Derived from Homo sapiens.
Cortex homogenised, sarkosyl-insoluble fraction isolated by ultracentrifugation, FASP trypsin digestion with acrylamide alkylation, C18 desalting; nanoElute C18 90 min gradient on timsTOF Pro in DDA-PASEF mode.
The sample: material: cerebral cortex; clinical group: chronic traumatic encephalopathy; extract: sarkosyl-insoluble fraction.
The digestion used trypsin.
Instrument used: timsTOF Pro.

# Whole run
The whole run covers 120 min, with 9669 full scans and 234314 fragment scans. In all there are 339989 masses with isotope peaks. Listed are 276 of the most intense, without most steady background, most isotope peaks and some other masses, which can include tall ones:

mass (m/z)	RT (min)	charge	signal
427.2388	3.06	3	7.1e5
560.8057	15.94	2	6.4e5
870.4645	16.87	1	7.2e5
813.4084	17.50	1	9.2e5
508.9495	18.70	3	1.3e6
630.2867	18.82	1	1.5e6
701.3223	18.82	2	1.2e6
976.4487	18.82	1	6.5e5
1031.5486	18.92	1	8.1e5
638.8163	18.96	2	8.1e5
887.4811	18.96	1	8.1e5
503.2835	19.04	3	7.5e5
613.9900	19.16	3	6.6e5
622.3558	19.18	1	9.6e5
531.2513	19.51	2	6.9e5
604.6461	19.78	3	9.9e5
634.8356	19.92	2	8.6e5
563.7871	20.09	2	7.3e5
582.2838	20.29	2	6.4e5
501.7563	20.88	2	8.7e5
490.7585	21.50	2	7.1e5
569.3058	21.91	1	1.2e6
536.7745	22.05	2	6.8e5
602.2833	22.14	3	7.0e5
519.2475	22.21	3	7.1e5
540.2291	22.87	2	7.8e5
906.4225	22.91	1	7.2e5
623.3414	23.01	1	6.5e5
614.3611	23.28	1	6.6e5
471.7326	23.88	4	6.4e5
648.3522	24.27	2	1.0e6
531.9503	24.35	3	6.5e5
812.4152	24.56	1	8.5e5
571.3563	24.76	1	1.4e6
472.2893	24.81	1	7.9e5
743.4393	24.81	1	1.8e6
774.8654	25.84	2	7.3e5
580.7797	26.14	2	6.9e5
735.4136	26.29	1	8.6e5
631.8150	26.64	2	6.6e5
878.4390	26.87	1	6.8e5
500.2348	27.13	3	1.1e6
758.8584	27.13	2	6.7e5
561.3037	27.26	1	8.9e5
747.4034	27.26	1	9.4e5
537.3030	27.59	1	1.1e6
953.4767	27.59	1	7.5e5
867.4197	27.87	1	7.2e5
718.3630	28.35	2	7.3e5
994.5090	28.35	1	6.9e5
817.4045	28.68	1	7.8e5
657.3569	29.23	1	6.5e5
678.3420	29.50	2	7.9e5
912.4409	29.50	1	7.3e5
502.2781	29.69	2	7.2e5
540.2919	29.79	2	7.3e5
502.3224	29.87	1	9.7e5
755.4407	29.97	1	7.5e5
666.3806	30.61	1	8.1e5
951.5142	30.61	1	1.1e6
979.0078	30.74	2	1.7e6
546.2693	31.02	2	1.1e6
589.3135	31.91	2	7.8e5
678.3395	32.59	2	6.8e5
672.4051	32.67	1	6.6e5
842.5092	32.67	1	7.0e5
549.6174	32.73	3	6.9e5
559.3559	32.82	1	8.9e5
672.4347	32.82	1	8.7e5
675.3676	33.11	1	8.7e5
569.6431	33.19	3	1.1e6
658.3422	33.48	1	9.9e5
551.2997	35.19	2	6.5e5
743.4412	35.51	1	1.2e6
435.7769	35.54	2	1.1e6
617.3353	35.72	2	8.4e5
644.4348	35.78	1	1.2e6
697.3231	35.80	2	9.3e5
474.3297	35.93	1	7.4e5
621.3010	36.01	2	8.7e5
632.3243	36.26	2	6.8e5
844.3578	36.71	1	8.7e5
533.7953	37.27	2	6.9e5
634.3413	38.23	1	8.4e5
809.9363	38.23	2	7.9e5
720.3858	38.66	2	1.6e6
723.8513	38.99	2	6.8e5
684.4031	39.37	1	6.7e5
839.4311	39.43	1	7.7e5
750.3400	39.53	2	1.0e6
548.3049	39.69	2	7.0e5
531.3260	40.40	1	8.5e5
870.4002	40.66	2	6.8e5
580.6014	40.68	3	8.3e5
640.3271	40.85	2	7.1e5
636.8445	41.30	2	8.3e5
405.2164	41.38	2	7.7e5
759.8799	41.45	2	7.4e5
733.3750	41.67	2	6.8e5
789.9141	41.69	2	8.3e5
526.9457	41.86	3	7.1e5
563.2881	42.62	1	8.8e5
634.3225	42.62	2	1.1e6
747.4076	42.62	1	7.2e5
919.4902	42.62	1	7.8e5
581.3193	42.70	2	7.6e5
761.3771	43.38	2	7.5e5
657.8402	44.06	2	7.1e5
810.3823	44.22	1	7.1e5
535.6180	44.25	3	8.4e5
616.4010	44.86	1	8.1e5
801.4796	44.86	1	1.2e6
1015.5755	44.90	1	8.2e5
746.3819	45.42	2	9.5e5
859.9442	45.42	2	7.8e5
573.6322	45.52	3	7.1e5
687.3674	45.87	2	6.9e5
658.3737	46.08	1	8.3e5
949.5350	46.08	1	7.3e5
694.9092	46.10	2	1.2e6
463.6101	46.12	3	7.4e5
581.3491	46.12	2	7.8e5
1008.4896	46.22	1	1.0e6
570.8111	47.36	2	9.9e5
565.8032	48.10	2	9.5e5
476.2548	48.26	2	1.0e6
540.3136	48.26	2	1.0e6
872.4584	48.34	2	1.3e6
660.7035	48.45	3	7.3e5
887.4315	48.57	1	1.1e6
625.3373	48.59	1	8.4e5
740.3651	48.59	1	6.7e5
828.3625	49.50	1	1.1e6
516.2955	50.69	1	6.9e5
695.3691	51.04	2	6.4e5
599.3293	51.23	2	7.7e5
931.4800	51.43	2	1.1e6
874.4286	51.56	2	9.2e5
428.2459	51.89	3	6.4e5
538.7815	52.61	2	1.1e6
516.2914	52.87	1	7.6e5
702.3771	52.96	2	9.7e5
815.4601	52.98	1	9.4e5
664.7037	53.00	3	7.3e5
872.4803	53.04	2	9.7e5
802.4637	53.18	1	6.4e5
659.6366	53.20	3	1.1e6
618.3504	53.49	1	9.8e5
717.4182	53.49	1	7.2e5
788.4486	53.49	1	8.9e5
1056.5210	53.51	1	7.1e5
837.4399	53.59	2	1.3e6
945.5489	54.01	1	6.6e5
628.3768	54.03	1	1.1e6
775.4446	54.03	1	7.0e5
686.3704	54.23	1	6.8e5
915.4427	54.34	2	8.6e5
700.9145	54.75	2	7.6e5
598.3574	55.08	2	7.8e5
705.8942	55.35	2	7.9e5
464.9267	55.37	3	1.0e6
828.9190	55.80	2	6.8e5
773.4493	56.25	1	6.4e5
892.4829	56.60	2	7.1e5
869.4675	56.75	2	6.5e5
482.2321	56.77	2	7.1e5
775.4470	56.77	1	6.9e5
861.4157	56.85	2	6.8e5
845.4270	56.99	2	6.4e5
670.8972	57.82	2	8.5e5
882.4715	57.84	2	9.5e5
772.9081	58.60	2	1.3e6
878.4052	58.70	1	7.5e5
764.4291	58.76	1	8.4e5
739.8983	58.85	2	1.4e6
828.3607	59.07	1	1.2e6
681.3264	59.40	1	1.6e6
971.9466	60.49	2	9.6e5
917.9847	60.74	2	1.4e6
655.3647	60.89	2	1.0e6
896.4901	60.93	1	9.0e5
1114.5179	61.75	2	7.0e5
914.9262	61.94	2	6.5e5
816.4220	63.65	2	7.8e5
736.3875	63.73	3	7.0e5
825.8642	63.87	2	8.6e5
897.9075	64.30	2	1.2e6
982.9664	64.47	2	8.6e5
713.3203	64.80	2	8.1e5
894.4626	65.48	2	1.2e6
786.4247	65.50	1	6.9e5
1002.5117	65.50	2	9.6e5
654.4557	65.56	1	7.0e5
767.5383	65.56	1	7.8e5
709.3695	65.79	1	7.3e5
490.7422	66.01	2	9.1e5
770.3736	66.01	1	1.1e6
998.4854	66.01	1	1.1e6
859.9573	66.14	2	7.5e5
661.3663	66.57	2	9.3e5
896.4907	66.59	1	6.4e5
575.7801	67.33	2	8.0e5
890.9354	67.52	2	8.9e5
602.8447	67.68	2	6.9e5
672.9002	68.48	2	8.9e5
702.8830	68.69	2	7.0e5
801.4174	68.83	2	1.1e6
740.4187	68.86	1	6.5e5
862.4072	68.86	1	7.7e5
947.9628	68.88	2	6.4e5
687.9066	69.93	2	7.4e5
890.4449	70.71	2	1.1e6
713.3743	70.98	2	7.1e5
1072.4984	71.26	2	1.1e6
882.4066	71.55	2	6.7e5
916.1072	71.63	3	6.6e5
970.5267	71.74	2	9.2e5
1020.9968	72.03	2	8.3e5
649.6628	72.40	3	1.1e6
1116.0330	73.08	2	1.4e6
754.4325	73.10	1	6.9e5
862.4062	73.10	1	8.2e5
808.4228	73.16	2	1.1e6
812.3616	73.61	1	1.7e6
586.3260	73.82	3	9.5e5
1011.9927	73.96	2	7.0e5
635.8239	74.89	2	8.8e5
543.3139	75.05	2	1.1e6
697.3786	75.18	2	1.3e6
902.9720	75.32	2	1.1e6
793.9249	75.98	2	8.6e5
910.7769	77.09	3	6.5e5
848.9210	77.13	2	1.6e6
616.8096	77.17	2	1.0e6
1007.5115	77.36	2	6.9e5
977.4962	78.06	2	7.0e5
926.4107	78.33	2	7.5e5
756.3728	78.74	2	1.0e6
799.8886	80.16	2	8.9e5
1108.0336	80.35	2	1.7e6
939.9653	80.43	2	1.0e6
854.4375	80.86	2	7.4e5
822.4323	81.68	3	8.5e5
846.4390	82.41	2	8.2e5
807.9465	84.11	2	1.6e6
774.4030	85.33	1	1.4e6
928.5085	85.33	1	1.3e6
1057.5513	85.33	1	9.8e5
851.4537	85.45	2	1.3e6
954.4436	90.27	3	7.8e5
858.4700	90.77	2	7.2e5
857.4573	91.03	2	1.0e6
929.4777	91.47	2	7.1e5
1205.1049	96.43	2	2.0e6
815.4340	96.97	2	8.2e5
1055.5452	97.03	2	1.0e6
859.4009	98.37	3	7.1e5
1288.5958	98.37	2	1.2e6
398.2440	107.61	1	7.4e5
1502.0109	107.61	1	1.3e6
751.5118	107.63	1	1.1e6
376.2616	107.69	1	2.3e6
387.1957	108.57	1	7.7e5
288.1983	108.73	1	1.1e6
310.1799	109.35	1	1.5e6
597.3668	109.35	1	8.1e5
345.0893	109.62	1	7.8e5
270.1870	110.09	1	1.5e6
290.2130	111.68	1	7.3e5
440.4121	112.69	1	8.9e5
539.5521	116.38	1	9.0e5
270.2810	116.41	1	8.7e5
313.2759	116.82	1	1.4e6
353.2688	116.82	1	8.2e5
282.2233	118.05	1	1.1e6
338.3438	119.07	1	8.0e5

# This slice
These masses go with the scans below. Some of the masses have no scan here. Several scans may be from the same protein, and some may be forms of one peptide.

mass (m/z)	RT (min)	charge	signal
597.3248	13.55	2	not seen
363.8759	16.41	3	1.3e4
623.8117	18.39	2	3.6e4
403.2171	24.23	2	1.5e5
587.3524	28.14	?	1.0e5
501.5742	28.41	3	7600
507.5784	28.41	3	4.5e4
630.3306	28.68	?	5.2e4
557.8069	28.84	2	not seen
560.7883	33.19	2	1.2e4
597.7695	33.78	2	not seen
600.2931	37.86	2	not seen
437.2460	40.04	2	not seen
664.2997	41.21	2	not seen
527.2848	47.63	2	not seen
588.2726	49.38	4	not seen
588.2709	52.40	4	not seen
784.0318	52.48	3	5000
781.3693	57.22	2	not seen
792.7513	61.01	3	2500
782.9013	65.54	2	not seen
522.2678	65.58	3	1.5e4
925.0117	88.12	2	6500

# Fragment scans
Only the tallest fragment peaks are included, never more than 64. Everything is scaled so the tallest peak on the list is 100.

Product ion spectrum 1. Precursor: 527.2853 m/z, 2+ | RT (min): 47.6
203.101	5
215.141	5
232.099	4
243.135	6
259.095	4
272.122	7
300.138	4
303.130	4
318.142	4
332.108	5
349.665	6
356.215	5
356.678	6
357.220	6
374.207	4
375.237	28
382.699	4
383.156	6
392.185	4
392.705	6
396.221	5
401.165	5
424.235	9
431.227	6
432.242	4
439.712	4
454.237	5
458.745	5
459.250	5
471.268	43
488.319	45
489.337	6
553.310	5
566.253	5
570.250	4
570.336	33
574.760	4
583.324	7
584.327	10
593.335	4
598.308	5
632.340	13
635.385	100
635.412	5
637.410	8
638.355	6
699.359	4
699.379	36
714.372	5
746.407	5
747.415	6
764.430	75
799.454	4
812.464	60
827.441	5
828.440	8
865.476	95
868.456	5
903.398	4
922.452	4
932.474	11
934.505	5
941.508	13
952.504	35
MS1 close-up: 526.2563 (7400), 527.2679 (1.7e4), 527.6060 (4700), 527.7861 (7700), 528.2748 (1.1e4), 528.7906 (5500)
What each peak is: 375.237 -> y3; 488.319 -> y4; 635.385 -> y5; 764.430 -> y6; 865.476 -> y7; 952.504 -> y8; 566.253 -> b5; 357.220 -> y3-H2O; 746.407 -> y6-H2O; 747.415 -> y6-NH3; 374.207 -> y6-NH3(2+); 424.235 -> y7-H2O(2+); 934.505 -> y8-H2O; 272.122 -> b3-H2O; 401.165 -> b4-H2O
ID: TSTEFISLR
Certainty: 0.99

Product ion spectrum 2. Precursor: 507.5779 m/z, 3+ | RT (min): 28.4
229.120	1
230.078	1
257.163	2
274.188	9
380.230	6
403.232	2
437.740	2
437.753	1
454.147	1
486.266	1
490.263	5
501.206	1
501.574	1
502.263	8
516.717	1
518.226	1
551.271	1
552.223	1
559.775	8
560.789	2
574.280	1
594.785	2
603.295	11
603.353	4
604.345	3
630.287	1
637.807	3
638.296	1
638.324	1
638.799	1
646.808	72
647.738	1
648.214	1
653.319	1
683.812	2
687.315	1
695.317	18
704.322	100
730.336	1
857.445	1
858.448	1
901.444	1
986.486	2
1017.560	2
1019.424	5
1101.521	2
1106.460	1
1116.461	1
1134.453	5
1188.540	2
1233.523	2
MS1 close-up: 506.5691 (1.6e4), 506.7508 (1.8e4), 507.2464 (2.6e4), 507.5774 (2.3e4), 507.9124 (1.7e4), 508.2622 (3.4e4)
What each peak is: 274.188 -> y2; 403.232 -> y3; 490.263 -> y4; 603.353 -> y5; 380.230 -> y6(2+); 437.740 -> y7(2+); 502.263 -> y8(2+); 559.775 -> y9(2+); 603.295 -> y10(2+); 646.808 -> y11(2+); 704.322 -> y12(2+); 229.120 -> b2; 257.163 -> y2-NH3; 857.445 -> y7-NH3; 986.486 -> y8-NH3; 1101.521 -> y9-NH3; 551.271 -> y9-NH3(2+); 1188.540 -> y10-NH3; 594.785 -> y10-NH3(2+); 637.807 -> y11-H2O(2+); 638.296 -> y11-NH3(2+); 695.317 -> y12-H2O(2+); 501.574 -> precursor-H2O(3+); 486.266 -> int(RISE); 638.799 -> y11-NH3(2+) M+1
ID: IDSSDEDRISEVR
Certainty: 0.99

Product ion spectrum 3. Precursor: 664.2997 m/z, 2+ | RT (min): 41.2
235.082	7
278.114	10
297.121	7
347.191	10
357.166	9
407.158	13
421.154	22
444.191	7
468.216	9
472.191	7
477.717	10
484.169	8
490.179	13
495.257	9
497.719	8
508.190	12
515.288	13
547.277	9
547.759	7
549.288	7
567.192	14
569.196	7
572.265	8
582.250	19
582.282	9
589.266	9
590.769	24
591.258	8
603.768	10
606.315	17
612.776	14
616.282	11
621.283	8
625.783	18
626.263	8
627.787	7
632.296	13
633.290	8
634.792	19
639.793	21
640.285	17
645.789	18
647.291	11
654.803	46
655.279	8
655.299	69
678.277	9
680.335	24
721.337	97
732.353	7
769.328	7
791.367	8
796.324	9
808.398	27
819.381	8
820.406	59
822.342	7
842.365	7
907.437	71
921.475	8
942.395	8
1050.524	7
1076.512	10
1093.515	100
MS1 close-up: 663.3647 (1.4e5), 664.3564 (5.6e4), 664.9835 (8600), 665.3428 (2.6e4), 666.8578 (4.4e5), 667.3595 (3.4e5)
What each peak is: 549.288 -> y5; 606.315 -> y6; 721.337 -> y7; 820.406 -> y8; 907.437 -> y9; 1093.515 -> y10; 421.154 -> b3; 508.190 -> b4; 444.191 -> b4-CH4SO; 490.179 -> b4-H2O; 632.296 -> precursor-CH4SO(2+)
ID: SM[+15.9949]WSVN[+0.9840]GDSISK
Certainty: 0.98

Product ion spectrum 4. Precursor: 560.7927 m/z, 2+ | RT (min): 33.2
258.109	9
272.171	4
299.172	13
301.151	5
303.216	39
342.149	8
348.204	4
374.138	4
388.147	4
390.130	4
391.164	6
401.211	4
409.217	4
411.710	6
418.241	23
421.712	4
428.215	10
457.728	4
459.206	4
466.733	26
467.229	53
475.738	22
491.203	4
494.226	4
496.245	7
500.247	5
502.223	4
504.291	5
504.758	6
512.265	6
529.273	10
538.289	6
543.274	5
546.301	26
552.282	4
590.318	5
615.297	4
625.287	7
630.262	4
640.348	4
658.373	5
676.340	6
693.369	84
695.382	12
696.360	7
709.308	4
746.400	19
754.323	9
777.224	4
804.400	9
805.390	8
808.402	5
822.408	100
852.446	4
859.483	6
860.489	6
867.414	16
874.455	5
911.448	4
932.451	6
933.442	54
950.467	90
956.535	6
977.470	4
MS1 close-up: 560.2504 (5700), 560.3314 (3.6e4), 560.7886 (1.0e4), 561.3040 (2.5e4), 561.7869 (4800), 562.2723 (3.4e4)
What each peak is: 303.216 -> y2; 418.241 -> y3; 546.301 -> y4; 693.369 -> y5; 822.408 -> y6; 411.710 -> y6(2+); 950.467 -> y7; 475.738 -> y7(2+); 299.172 -> b3; 428.215 -> b4; 401.211 -> y3-NH3; 529.273 -> y4-NH3; 676.340 -> y5-NH3; 804.400 -> y6-H2O; 805.390 -> y6-NH3; 932.451 -> y7-H2O; 933.442 -> y7-NH3; 466.733 -> y7-H2O(2+); 467.229 -> y7-NH3(2+); 552.282 -> precursor-NH3(2+); 258.109 -> int(QE); 391.164 -> int(FQD)
ID: GIQEFQDKR
Certainty: 0.99

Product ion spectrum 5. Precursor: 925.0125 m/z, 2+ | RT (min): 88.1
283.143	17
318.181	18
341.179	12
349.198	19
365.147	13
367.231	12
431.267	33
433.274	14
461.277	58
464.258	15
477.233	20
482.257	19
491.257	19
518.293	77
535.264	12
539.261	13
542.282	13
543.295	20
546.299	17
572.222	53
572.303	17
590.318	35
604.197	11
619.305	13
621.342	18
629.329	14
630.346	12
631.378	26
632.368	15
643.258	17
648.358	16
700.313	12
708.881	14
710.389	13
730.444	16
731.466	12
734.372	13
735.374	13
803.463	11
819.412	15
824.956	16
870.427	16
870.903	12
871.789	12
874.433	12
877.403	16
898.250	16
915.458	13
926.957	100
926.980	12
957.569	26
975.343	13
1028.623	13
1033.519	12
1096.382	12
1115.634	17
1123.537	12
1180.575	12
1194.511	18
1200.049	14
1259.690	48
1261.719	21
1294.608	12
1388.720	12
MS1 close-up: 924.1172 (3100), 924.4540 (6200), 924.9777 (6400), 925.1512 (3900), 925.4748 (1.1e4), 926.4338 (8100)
What each peak is: 318.181 -> y3; 431.267 -> y4; 518.293 -> y5; 631.378 -> y6; 730.444 -> y7; 957.569 -> y9; 1028.623 -> y10; 1115.634 -> y11; 1259.690 -> y13; 630.346 -> y13(2+); 1388.720 -> y14; 824.956 -> y16(2+); 461.277 -> b4; 590.318 -> b5; 734.372 -> b7; 621.342 -> y13-H2O(2+); 572.303 -> b5-H2O; 629.329 -> b6-H2O; 874.433 -> b9-H2O
ID: VTFLEGSSALNVLSLNGK
Certainty: 0.99

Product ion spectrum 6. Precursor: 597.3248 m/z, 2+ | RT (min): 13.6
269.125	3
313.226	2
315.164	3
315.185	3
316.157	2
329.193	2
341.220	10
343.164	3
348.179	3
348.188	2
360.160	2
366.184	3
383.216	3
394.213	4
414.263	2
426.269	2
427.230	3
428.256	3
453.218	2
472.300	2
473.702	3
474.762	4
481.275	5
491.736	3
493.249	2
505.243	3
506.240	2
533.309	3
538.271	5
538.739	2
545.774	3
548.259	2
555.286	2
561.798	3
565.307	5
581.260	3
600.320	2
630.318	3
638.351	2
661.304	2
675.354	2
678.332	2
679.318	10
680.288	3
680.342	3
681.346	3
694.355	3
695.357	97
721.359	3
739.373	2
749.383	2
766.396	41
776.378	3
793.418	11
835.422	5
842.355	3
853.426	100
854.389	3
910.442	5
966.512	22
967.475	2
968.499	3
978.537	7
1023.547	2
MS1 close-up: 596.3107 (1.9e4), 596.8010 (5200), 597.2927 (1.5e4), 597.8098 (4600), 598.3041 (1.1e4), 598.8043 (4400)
What each peak is: 383.216 -> y3; 695.357 -> y6; 348.179 -> y6(2+); 766.396 -> y7; 853.426 -> y8; 966.512 -> y9; 561.798 -> y11(2+); 341.220 -> b4; 428.256 -> b5; 366.184 -> y3-NH3; 453.218 -> y4-NH3; 678.332 -> y6-NH3; 835.422 -> y8-H2O; 474.762 -> y9-H2O(2+); 481.275 -> b6-H2O; 793.418 -> b9-H2O; 313.226 -> a4
ID: AGVISAPQSHAR
Certainty: 0.99

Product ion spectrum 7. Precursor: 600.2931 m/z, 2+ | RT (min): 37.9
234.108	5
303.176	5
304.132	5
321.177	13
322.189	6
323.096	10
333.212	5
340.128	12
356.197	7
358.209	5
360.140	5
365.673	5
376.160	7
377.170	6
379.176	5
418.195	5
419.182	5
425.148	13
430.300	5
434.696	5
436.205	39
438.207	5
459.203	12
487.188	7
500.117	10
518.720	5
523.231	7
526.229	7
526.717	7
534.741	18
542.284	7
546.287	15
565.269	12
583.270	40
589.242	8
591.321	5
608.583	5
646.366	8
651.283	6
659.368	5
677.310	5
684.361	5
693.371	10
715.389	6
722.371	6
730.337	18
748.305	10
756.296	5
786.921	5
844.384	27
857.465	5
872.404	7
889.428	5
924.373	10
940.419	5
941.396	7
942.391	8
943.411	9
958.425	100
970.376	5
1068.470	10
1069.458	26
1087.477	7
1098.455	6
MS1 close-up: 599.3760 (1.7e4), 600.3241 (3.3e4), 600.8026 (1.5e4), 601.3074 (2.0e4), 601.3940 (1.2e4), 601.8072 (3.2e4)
What each peak is: 321.177 -> y3; 436.205 -> y4; 583.270 -> y5; 730.337 -> y6; 365.673 -> y6(2+); 844.384 -> y7; 958.425 -> y8; 356.197 -> b3; 418.195 -> y4-H2O; 419.182 -> y4-NH3; 565.269 -> y5-H2O; 940.419 -> y8-H2O; 941.396 -> y8-NH3; 1068.470 -> y9-H2O; 1069.458 -> y9-NH3; 534.741 -> y9-H2O(2+); 376.160 -> int(NNF); 523.231 -> int(NNFF)
ID: IQNNFFDSSK
Certainty: 0.99

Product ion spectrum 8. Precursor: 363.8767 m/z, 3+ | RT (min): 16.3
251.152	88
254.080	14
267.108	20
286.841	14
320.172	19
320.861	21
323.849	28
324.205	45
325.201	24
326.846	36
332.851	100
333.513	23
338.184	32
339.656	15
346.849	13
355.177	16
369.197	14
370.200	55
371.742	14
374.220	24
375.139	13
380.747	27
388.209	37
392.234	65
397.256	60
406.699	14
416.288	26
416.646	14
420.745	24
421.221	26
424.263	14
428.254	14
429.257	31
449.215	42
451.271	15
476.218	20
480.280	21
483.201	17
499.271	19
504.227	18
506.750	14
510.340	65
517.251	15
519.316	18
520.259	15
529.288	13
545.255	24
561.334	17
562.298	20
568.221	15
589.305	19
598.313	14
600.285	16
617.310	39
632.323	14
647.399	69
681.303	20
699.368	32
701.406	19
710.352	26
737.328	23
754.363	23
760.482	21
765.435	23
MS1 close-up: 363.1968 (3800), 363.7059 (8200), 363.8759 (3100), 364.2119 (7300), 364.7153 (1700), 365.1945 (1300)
What each peak is: 397.256 -> y3; 510.340 -> y4; 647.399 -> y5; 324.205 -> y5(2+); 760.482 -> y6; 380.747 -> y6(2+); 424.263 -> y7(2+); 338.184 -> b6-H2O(2+)
ID: NQSLHLHLK
Certainty: 0.98

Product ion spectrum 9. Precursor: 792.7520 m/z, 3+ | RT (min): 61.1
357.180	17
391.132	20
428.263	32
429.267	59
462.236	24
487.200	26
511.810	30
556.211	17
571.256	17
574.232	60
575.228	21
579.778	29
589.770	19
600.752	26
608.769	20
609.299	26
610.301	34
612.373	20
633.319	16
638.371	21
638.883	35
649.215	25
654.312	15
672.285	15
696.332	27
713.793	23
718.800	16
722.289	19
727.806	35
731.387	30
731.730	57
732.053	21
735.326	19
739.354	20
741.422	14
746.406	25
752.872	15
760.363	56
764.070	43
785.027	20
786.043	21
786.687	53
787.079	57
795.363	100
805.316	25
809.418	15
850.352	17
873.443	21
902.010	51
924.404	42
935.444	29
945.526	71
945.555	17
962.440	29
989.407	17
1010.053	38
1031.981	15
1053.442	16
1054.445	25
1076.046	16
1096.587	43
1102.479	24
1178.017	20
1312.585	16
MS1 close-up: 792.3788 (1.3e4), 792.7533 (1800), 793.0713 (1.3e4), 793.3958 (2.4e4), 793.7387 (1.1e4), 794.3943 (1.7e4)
What each peak is: 511.810 -> y9(2+); 638.371 -> y12(2+); 746.406 -> y14(2+); 902.010 -> y17(2+); 945.526 -> y18(2+); 1096.587 -> y20(2+); 731.387 -> y20(3+); 487.200 -> b4; 574.232 -> b5; 556.211 -> b5-H2O; 787.079 -> precursor-NH3(3+)
ID: SPC[+71.0371]QSPTISEGPVPSLPIRPSR
Certainty: 0.90

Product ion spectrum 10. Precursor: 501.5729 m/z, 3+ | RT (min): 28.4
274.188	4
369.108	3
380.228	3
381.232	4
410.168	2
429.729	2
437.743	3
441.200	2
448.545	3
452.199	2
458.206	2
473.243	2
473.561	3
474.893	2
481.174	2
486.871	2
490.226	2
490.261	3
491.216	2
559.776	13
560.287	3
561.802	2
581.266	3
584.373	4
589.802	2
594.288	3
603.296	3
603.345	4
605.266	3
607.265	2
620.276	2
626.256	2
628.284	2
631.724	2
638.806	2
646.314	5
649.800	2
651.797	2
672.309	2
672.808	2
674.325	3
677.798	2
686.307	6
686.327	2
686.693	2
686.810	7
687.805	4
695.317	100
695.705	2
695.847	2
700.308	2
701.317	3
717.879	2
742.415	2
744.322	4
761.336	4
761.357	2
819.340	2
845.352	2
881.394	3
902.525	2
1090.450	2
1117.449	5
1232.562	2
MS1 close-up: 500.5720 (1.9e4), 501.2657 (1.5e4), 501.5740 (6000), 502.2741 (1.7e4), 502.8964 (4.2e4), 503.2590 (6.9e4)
What each peak is: 274.188 -> y2; 490.261 -> y4; 603.345 -> y5; 380.228 -> y6(2+); 437.743 -> y7(2+); 559.776 -> y9(2+); 594.288 -> y10(2+); 695.317 -> y12(2+); 742.415 -> y6-NH3; 686.307 -> y12-H2O(2+); 686.810 -> y12-NH3(2+)
ID: IDSS[-18.0106]DEDRISEVR
Certainty: 0.40
Not ruled out: IDS[-18.0106]SDEDRISEVR, 0.25; ID[-18.0106]SSDEDRISEVR, 0.20

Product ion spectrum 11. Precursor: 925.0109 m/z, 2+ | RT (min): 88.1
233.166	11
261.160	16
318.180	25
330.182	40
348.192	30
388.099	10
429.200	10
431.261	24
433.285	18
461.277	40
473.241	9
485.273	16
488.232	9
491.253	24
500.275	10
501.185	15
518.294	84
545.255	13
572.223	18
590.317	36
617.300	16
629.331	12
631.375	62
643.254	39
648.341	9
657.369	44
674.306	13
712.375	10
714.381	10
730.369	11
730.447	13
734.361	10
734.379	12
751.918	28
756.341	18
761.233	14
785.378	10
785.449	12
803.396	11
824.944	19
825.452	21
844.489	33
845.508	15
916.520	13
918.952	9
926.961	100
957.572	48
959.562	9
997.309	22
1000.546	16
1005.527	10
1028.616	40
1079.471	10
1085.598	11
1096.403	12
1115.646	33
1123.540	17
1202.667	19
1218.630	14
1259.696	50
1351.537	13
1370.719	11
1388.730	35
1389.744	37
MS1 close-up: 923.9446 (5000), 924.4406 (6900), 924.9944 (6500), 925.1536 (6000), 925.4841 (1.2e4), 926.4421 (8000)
The same precursor as scan 5 and at about the same time. The peaks in common include scan 5's y6, y7, y9, y10, y11, y13, y14 and y16(2+).
What each peak is: 318.180 -> y3; 431.261 -> y4; 518.294 -> y5; 631.375 -> y6; 730.447 -> y7; 844.489 -> y8; 957.572 -> y9; 1028.616 -> y10; 1115.646 -> y11; 1202.667 -> y12; 1259.696 -> y13; 1388.730 -> y14; 824.944 -> y16(2+); 348.192 -> b3; 461.277 -> b4; 590.317 -> b5; 734.379 -> b7; 1005.527 -> b10; 1218.630 -> b12; 500.275 -> y5-H2O; 1370.719 -> y14-H2O; 330.182 -> b3-H2O; 629.331 -> b6-H2O; 803.396 -> b8-H2O; 233.166 -> int(FL-CO); 261.160 -> int(FL); 491.253 -> int(TFLE); 825.452 -> y16(2+) M+1; 1389.744 -> y14 M+1
ID: VTFLEGSSALNVLSLNGK
Certainty: 0.99

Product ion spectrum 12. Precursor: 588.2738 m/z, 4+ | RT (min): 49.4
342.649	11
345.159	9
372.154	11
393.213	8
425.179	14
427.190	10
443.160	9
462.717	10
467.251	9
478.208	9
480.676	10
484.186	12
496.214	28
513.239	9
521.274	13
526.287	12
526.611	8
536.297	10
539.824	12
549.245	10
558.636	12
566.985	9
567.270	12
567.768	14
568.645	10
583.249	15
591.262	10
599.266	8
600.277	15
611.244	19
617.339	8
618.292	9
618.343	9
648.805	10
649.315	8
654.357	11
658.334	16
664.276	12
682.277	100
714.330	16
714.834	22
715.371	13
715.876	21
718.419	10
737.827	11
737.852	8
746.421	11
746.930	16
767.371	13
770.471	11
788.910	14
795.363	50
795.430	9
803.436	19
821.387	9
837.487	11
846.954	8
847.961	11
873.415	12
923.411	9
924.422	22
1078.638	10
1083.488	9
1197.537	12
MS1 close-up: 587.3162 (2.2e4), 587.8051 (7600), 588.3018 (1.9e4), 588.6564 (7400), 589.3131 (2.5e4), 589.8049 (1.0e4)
What each peak is: 393.213 -> y3; 521.274 -> y4; 658.334 -> y5; 821.387 -> y6; 1083.488 -> y8; 1197.537 -> y9; 599.266 -> y9(2+); 648.805 -> y10(2+); 714.330 -> y11(2+); 425.179 -> b4; 496.214 -> b5; 682.277 -> b7; 795.363 -> b8; 923.411 -> b9; 567.270 -> y9-CH4SO(2+); 478.208 -> b5-H2O; 549.245 -> b6-H2O; 664.276 -> b7-H2O; 767.371 -> a8; 345.159 -> int(MVN); 567.768 -> y9-CH4SO(2+) M+1; 714.834 -> y11(2+) M+1
ID: ASEHAADIQMVNFDYHQM[+15.9949]VK
Certainty: 0.99

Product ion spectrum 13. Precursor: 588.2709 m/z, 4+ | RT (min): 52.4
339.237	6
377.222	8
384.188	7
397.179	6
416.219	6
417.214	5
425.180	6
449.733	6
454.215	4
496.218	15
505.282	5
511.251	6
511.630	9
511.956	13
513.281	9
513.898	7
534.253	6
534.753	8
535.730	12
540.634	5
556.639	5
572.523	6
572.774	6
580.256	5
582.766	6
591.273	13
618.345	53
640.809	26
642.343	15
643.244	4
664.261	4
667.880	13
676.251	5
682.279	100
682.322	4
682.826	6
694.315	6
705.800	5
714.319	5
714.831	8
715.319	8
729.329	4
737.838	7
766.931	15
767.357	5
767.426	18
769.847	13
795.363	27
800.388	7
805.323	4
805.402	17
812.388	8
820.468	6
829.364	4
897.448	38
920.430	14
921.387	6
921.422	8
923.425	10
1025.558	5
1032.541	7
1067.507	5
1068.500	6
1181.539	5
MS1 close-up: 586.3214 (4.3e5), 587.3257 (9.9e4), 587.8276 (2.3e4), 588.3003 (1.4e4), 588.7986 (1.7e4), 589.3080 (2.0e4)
The same precursor as scan 12, but 3 min later. A modification may sit on another residue here, which would move the fragments between the two sites. The peaks in common include scan 12's b4, b5, b7, b8, b9 and y11(2+).
What each peak is: 377.222 -> y3; 505.282 -> y4; 642.343 -> y5; 805.402 -> y6; 920.430 -> y7; 1067.507 -> y8; 534.253 -> y8(2+); 1181.539 -> y9; 591.273 -> y9(2+); 640.809 -> y10(2+); 714.319 -> y11(2+); 425.180 -> b4; 496.218 -> b5; 682.279 -> b7; 795.363 -> b8; 923.425 -> b9; 535.730 -> b10(2+); 582.766 -> y9-NH3(2+); 769.847 -> y12-NH3(2+); 664.261 -> b7-H2O
ID: ASEHAADIQM[+15.9949]VNFDYHQMVK
Certainty: 0.99

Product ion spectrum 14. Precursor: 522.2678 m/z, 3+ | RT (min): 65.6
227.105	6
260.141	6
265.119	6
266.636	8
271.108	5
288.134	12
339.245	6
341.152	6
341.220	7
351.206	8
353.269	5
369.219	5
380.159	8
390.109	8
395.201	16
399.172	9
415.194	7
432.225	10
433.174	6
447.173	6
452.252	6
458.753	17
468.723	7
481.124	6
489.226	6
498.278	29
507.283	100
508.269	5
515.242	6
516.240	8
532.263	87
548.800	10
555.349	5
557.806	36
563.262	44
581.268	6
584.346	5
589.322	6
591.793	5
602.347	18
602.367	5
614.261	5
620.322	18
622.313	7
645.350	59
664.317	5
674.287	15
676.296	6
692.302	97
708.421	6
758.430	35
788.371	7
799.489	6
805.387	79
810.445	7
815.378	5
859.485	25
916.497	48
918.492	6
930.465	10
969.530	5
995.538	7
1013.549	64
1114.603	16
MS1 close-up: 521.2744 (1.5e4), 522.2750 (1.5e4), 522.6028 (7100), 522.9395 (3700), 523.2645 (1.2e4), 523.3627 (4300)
What each peak is: 395.201 -> y3; 532.263 -> y4; 266.636 -> y4(2+); 645.350 -> y5; 758.430 -> y6; 859.485 -> y7; 916.497 -> y8; 458.753 -> y8(2+); 1013.549 -> y9; 507.283 -> y9(2+); 1114.603 -> y10; 557.806 -> y10(2+); 265.119 -> b2; 515.242 -> y4-NH3; 995.538 -> y9-H2O; 498.278 -> y9-H2O(2+); 548.800 -> y10-H2O(2+); 260.141 -> int(TW-CO); 288.134 -> int(TW)
ID: YTWTPGTLLHYGR
Certainty: 0.99

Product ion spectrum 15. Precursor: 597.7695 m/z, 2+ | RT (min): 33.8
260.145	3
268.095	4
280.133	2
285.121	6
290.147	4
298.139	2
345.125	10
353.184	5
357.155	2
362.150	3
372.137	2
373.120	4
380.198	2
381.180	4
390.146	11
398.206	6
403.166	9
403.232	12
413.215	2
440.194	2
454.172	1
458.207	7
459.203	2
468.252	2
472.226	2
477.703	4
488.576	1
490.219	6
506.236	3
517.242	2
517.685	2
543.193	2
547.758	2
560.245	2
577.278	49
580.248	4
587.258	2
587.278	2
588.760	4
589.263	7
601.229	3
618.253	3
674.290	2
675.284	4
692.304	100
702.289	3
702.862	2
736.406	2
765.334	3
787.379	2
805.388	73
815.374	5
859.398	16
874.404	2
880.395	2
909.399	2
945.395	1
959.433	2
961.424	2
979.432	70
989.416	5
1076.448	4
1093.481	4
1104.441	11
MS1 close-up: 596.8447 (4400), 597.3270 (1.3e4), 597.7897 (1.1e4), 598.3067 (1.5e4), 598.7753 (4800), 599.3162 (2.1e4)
What each peak is: 290.147 -> y2; 403.232 -> y3; 577.278 -> y4; 692.304 -> y5; 805.388 -> y6; 979.432 -> y7; 490.219 -> y7(2+); 1093.481 -> y8; 390.146 -> b3; 618.253 -> b5; 560.245 -> y4-NH3; 280.133 -> y4-H2O(2+); 674.290 -> y5-H2O; 675.284 -> y5-NH3; 787.379 -> y6-H2O; 961.424 -> y7-H2O; 1076.448 -> y8-NH3; 372.137 -> b3-H2O; 373.120 -> b3-NH3; 601.229 -> b5-NH3; 362.150 -> a3; 588.760 -> precursor-H2O(2+); 403.166 -> int(C[+71.0371]LD)
ID: TNC[+71.0371]LDC[+71.0371]LDR
Certainty: 0.99

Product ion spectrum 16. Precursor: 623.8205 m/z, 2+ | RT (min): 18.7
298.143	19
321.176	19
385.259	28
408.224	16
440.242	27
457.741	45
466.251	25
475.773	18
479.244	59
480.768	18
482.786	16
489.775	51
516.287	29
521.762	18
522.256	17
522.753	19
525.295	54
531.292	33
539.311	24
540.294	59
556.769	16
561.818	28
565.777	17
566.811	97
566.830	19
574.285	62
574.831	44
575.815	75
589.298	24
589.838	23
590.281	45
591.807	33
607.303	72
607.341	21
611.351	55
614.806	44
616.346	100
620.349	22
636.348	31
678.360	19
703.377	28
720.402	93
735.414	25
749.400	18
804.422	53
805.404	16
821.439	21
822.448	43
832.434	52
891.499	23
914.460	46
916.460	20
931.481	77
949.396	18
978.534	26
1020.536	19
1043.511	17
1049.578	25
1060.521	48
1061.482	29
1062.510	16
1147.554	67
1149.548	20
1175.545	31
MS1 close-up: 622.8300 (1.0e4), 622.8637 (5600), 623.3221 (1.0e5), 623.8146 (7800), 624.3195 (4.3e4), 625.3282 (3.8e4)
What each peak is: 321.176 -> y3; 479.244 -> y5; 607.303 -> y6; 931.481 -> y9; 1060.521 -> y10; 1147.554 -> y11; 574.285 -> y11(2+); 589.298 -> y6-H2O; 590.281 -> y6-NH3; 914.460 -> y9-NH3; 521.762 -> y10-H2O(2+); 522.256 -> y10-NH3(2+); 298.143 -> b3-H2O; 614.806 -> precursor-H2O(2+); 522.753 -> y10-NH3(2+) M+1
ID: VSEQT[-18.0106]LQSASSK
Certainty: 0.60
Not ruled out: VSE[-18.0106]QTLQSASSK, 0.05

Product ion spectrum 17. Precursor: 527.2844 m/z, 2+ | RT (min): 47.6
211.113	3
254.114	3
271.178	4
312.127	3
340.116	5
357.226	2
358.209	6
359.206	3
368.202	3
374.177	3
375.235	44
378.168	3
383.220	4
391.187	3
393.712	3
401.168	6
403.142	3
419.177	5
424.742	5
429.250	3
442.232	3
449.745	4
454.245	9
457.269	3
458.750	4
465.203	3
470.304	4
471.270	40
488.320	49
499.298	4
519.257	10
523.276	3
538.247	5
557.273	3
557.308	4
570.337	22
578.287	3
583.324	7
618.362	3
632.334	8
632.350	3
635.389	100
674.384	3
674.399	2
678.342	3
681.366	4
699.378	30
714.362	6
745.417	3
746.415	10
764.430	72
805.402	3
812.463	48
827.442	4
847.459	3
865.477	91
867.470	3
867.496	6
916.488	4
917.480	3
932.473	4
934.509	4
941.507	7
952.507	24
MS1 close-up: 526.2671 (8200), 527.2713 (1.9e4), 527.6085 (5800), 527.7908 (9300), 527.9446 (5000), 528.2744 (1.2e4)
The same precursor as scan 1 and at about the same time. Shared peaks include that scan's y3, y4, y5, y6, y7 and y8.
What each peak is: 375.235 -> y3; 488.320 -> y4; 635.389 -> y5; 764.430 -> y6; 865.477 -> y7; 952.507 -> y8; 419.177 -> b4; 271.178 -> y2-NH3; 357.226 -> y3-H2O; 358.209 -> y3-NH3; 470.304 -> y4-H2O; 618.362 -> y5-NH3; 746.415 -> y6-H2O; 847.459 -> y7-H2O; 401.168 -> b4-H2O; 378.168 -> int(TEF)
ID: TSTEFISLR
Certainty: 0.99

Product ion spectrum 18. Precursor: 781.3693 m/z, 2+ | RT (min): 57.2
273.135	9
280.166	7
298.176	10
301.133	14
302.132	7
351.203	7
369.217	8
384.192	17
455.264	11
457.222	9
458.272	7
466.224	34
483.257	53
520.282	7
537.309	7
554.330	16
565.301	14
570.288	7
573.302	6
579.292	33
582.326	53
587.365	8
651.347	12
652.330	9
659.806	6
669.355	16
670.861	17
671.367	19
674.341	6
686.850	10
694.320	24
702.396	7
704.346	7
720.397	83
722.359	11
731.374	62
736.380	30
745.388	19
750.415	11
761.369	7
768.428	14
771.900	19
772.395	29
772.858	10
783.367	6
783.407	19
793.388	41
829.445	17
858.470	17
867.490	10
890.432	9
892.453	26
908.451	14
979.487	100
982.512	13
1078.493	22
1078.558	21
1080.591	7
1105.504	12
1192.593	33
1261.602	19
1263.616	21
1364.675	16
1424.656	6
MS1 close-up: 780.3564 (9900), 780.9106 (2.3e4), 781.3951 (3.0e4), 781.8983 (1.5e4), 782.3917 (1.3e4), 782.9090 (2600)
What each peak is: 587.365 -> y4; 702.396 -> y5; 1105.504 -> y8; 1261.602 -> y10; 1424.656 -> y11; 301.133 -> b2; 457.222 -> b4; 694.320 -> b11(2+); 273.135 -> a2; 772.858 -> precursor-NH3(2+)
ID: HYGVNC[+71.0371]DDWLLR
Certainty: 0.90

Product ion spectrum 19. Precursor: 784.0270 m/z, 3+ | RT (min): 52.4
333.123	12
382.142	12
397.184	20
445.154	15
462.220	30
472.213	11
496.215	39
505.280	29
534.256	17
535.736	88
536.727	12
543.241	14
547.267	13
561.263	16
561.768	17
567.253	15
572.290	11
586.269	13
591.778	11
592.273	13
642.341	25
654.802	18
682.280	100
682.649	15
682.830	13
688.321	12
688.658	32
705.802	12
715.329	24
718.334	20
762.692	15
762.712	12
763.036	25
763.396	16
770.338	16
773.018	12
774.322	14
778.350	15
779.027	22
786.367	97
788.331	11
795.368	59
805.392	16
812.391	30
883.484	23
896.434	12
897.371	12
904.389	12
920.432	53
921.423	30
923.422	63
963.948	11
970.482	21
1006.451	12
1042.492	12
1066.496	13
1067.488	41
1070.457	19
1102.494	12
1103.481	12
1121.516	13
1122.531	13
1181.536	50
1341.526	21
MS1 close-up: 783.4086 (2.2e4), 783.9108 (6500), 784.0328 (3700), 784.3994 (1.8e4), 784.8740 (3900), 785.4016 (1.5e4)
Same neutral mass as scan 13, at another charge and at about the same time. Recurring here: that scan's b10(2+), y4, y5, y6, y7, y8, y8(2+) and y9.
What each peak is: 505.280 -> y4; 642.341 -> y5; 805.392 -> y6; 920.432 -> y7; 1067.488 -> y8; 534.256 -> y8(2+); 1181.536 -> y9; 778.350 -> y12(2+); 688.321 -> y17(3+); 496.215 -> b5; 567.253 -> b6; 682.280 -> b7; 795.368 -> b8; 923.422 -> b9; 462.220 -> b9(2+); 1070.457 -> b10; 535.736 -> b10(2+); 1102.494 -> b19(2+); 705.802 -> y11-NH3(2+); 762.692 -> precursor-CH4SO(3+)
ID: ASEHAADIQM[+15.9949]VNFDYHQMVK
Certainty: 0.99

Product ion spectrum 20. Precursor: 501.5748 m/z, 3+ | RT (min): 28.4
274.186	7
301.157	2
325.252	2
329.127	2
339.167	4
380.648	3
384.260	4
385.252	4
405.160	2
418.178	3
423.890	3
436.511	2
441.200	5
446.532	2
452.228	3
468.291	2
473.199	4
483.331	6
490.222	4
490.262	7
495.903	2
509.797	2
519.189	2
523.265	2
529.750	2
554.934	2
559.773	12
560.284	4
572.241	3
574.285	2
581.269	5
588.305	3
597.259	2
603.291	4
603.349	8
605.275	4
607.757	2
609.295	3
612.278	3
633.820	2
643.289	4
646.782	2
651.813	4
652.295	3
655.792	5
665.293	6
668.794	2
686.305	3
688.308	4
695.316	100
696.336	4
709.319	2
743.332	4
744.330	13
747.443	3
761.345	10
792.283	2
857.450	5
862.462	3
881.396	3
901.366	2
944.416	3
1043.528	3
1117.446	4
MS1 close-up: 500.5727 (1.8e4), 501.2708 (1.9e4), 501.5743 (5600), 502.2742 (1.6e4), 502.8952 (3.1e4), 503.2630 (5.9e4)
What each peak is: 274.186 -> y2; 490.262 -> y4; 603.349 -> y5; 559.773 -> y9(2+); 603.291 -> y10(2+); 695.316 -> y12(2+); 857.450 -> y7-NH3; 686.305 -> y12-H2O(2+); 655.792 -> b12-H2O(2+); 495.903 -> precursor-NH3(3+)
ID: IDS[-18.0106]SDEDRISEVR
Certainty: 0.45
Not ruled out: ID[-18.0106]SSDEDRISEVR, 0.40

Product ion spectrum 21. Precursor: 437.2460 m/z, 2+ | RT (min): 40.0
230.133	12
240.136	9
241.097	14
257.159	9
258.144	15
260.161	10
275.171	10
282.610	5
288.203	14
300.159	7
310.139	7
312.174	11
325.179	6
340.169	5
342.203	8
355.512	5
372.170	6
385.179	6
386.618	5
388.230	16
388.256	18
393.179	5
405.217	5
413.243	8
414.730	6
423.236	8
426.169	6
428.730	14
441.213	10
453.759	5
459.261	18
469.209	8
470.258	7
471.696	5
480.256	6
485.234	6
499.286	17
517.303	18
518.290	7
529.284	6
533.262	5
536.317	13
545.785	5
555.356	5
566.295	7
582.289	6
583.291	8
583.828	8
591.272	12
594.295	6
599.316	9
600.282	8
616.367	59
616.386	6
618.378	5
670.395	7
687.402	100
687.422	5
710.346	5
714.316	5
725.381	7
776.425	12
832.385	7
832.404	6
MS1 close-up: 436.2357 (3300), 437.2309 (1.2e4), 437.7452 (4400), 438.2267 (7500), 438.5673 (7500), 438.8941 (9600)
What each peak is: 275.171 -> y2; 388.256 -> y3; 517.303 -> y4; 616.367 -> y5; 687.402 -> y6; 599.316 -> b5; 257.159 -> y2-H2O; 258.144 -> y2-NH3; 499.286 -> y4-H2O; 710.346 -> b6-NH3; 230.133 -> a2; 428.730 -> precursor-NH3(2+); 342.203 -> int(VEL); 470.258 -> int(VELQ)
ID: WAVELQK
Certainty: 0.99

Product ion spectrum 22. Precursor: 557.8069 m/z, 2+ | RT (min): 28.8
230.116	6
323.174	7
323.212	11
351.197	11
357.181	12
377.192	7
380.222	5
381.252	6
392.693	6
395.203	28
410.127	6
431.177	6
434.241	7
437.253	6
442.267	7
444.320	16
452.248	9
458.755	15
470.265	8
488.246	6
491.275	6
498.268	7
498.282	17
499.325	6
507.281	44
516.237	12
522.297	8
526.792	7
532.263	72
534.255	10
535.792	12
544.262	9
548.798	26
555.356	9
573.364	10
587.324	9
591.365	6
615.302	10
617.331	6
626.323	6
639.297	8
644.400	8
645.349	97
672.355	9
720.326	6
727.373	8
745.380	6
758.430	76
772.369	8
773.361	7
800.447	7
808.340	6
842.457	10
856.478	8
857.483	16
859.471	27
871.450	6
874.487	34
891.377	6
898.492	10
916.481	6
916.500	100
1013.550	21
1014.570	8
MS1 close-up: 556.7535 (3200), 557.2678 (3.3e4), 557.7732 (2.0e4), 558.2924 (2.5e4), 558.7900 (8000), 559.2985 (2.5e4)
Compared with scan 14, this peptide measures about 450.18 Da lighter. Recurring here: scan 14's y4, y5, y6, y7, y8, y8(2+), y9 and y9(2+).
What each peak is: 395.203 -> y3; 532.263 -> y4; 645.349 -> y5; 323.174 -> y5(2+); 758.430 -> y6; 859.471 -> y7; 916.500 -> y8; 458.755 -> y8(2+); 1013.550 -> y9; 507.281 -> y9(2+); 357.181 -> b4; 470.265 -> b5; 377.192 -> y3-H2O; 842.457 -> y7-NH3; 898.492 -> y8-H2O; 498.268 -> y9-H2O(2+); 452.248 -> b5-H2O; 442.267 -> a5; 548.798 -> precursor-H2O(2+)
ID: TPGTLLHYGR
Certainty: 0.99

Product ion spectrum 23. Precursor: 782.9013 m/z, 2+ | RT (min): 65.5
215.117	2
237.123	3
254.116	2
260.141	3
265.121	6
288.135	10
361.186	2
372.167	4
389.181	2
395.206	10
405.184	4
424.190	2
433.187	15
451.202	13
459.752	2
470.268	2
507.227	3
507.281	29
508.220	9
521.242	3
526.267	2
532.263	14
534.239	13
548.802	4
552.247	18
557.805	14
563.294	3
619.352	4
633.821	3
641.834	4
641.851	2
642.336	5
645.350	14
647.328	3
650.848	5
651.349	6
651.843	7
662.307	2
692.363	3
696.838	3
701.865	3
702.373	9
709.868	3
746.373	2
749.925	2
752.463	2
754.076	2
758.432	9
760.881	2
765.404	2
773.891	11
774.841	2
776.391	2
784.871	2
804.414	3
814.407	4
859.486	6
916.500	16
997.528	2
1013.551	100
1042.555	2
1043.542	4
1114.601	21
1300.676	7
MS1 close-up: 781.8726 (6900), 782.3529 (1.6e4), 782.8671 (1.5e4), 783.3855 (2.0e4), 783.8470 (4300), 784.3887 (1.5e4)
Same neutral mass as scan 14, in a different charge state and at about the same time. The peaks in common include that scan's y5, y6, y7, y8, y9, y9(2+), y10 and y10(2+).
What each peak is: 395.206 -> y3; 532.263 -> y4; 645.350 -> y5; 758.432 -> y6; 859.486 -> y7; 916.500 -> y8; 1013.551 -> y9; 507.281 -> y9(2+); 1114.601 -> y10; 557.805 -> y10(2+); 1300.676 -> y11; 650.848 -> y11(2+); 265.121 -> b2; 451.202 -> b3; 552.247 -> b4; 215.117 -> y2-NH3; 548.802 -> y10-H2O(2+); 641.834 -> y11-H2O(2+); 642.336 -> y11-NH3(2+); 692.363 -> y12-H2O(2+); 433.187 -> b3-H2O; 534.239 -> b4-H2O; 237.123 -> a2; 773.891 -> precursor-H2O(2+); 260.141 -> int(TW-CO); 288.135 -> int(TW); 389.181 -> int(TWT); 651.349 -> y11(2+) M+1
ID: YTWTPGTLLHYGR
Certainty: 0.99

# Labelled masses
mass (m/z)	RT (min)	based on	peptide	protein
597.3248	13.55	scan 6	AGVISAPQSHAR	SYNJ1
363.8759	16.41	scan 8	NQSLHLHLK	SYNJ1
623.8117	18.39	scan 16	VSEQT[-18.0106]LQSASSK (uncertain)	SYNJ1, if the peptide is right
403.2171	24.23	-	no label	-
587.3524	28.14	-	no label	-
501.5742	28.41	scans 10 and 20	IDS[-18.0106]SDEDRISEVR (site uncertain)	SYNJ1
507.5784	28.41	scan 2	IDSSDEDRISEVR	SYNJ1
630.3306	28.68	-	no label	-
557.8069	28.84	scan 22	TPGTLLHYGR	SYNJ1
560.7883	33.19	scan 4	GIQEFQDKR	SYNJ1
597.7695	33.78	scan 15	TNC[+71.0371]LDC[+71.0371]LDR	SYNJ1
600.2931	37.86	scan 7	IQNNFFDSSK	SYNJ1
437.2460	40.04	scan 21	WAVELQK	SYNJ1
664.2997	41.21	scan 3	SM[+15.9949]WSVN[+0.9840]GDSISK	SYNJ1
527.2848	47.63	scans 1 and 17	TSTEFISLR	SYNJ1
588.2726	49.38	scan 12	ASEHAADIQMVNFDYHQM[+15.9949]VK	SYNJ1
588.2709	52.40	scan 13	ASEHAADIQM[+15.9949]VNFDYHQMVK	SYNJ1
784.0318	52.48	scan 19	ASEHAADIQM[+15.9949]VNFDYHQMVK	SYNJ1
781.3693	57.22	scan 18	HYGVNC[+71.0371]DDWLLR	SYNJ1
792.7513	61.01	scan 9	SPC[+71.0371]QSPTISEGPVPSLPIRPSR	SYNJ1
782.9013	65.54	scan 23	YTWTPGTLLHYGR	SYNJ1
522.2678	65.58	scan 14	YTWTPGTLLHYGR	SYNJ1
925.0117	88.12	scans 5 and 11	VTFLEGSSALNVLSLNGK	SYNJ1

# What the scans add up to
- Scans 1, 2, 3, 4, 5, 6, 7, 8, 9, 10, 11, 12, 13, 14, 15, 17, 18, 19, 20, 21, 22 and 23: 15 peptides of Synaptojanin-1 (SYNJ1, O43426). These scans cover residues 99-120, 161-181, 321-340, 381-389, 427-438, 463-472, 570-578, 611-617, 839-851, 940-957, 1049-1070 and 1202-1213 of its 1573 residues. Scan 16 may belong here too.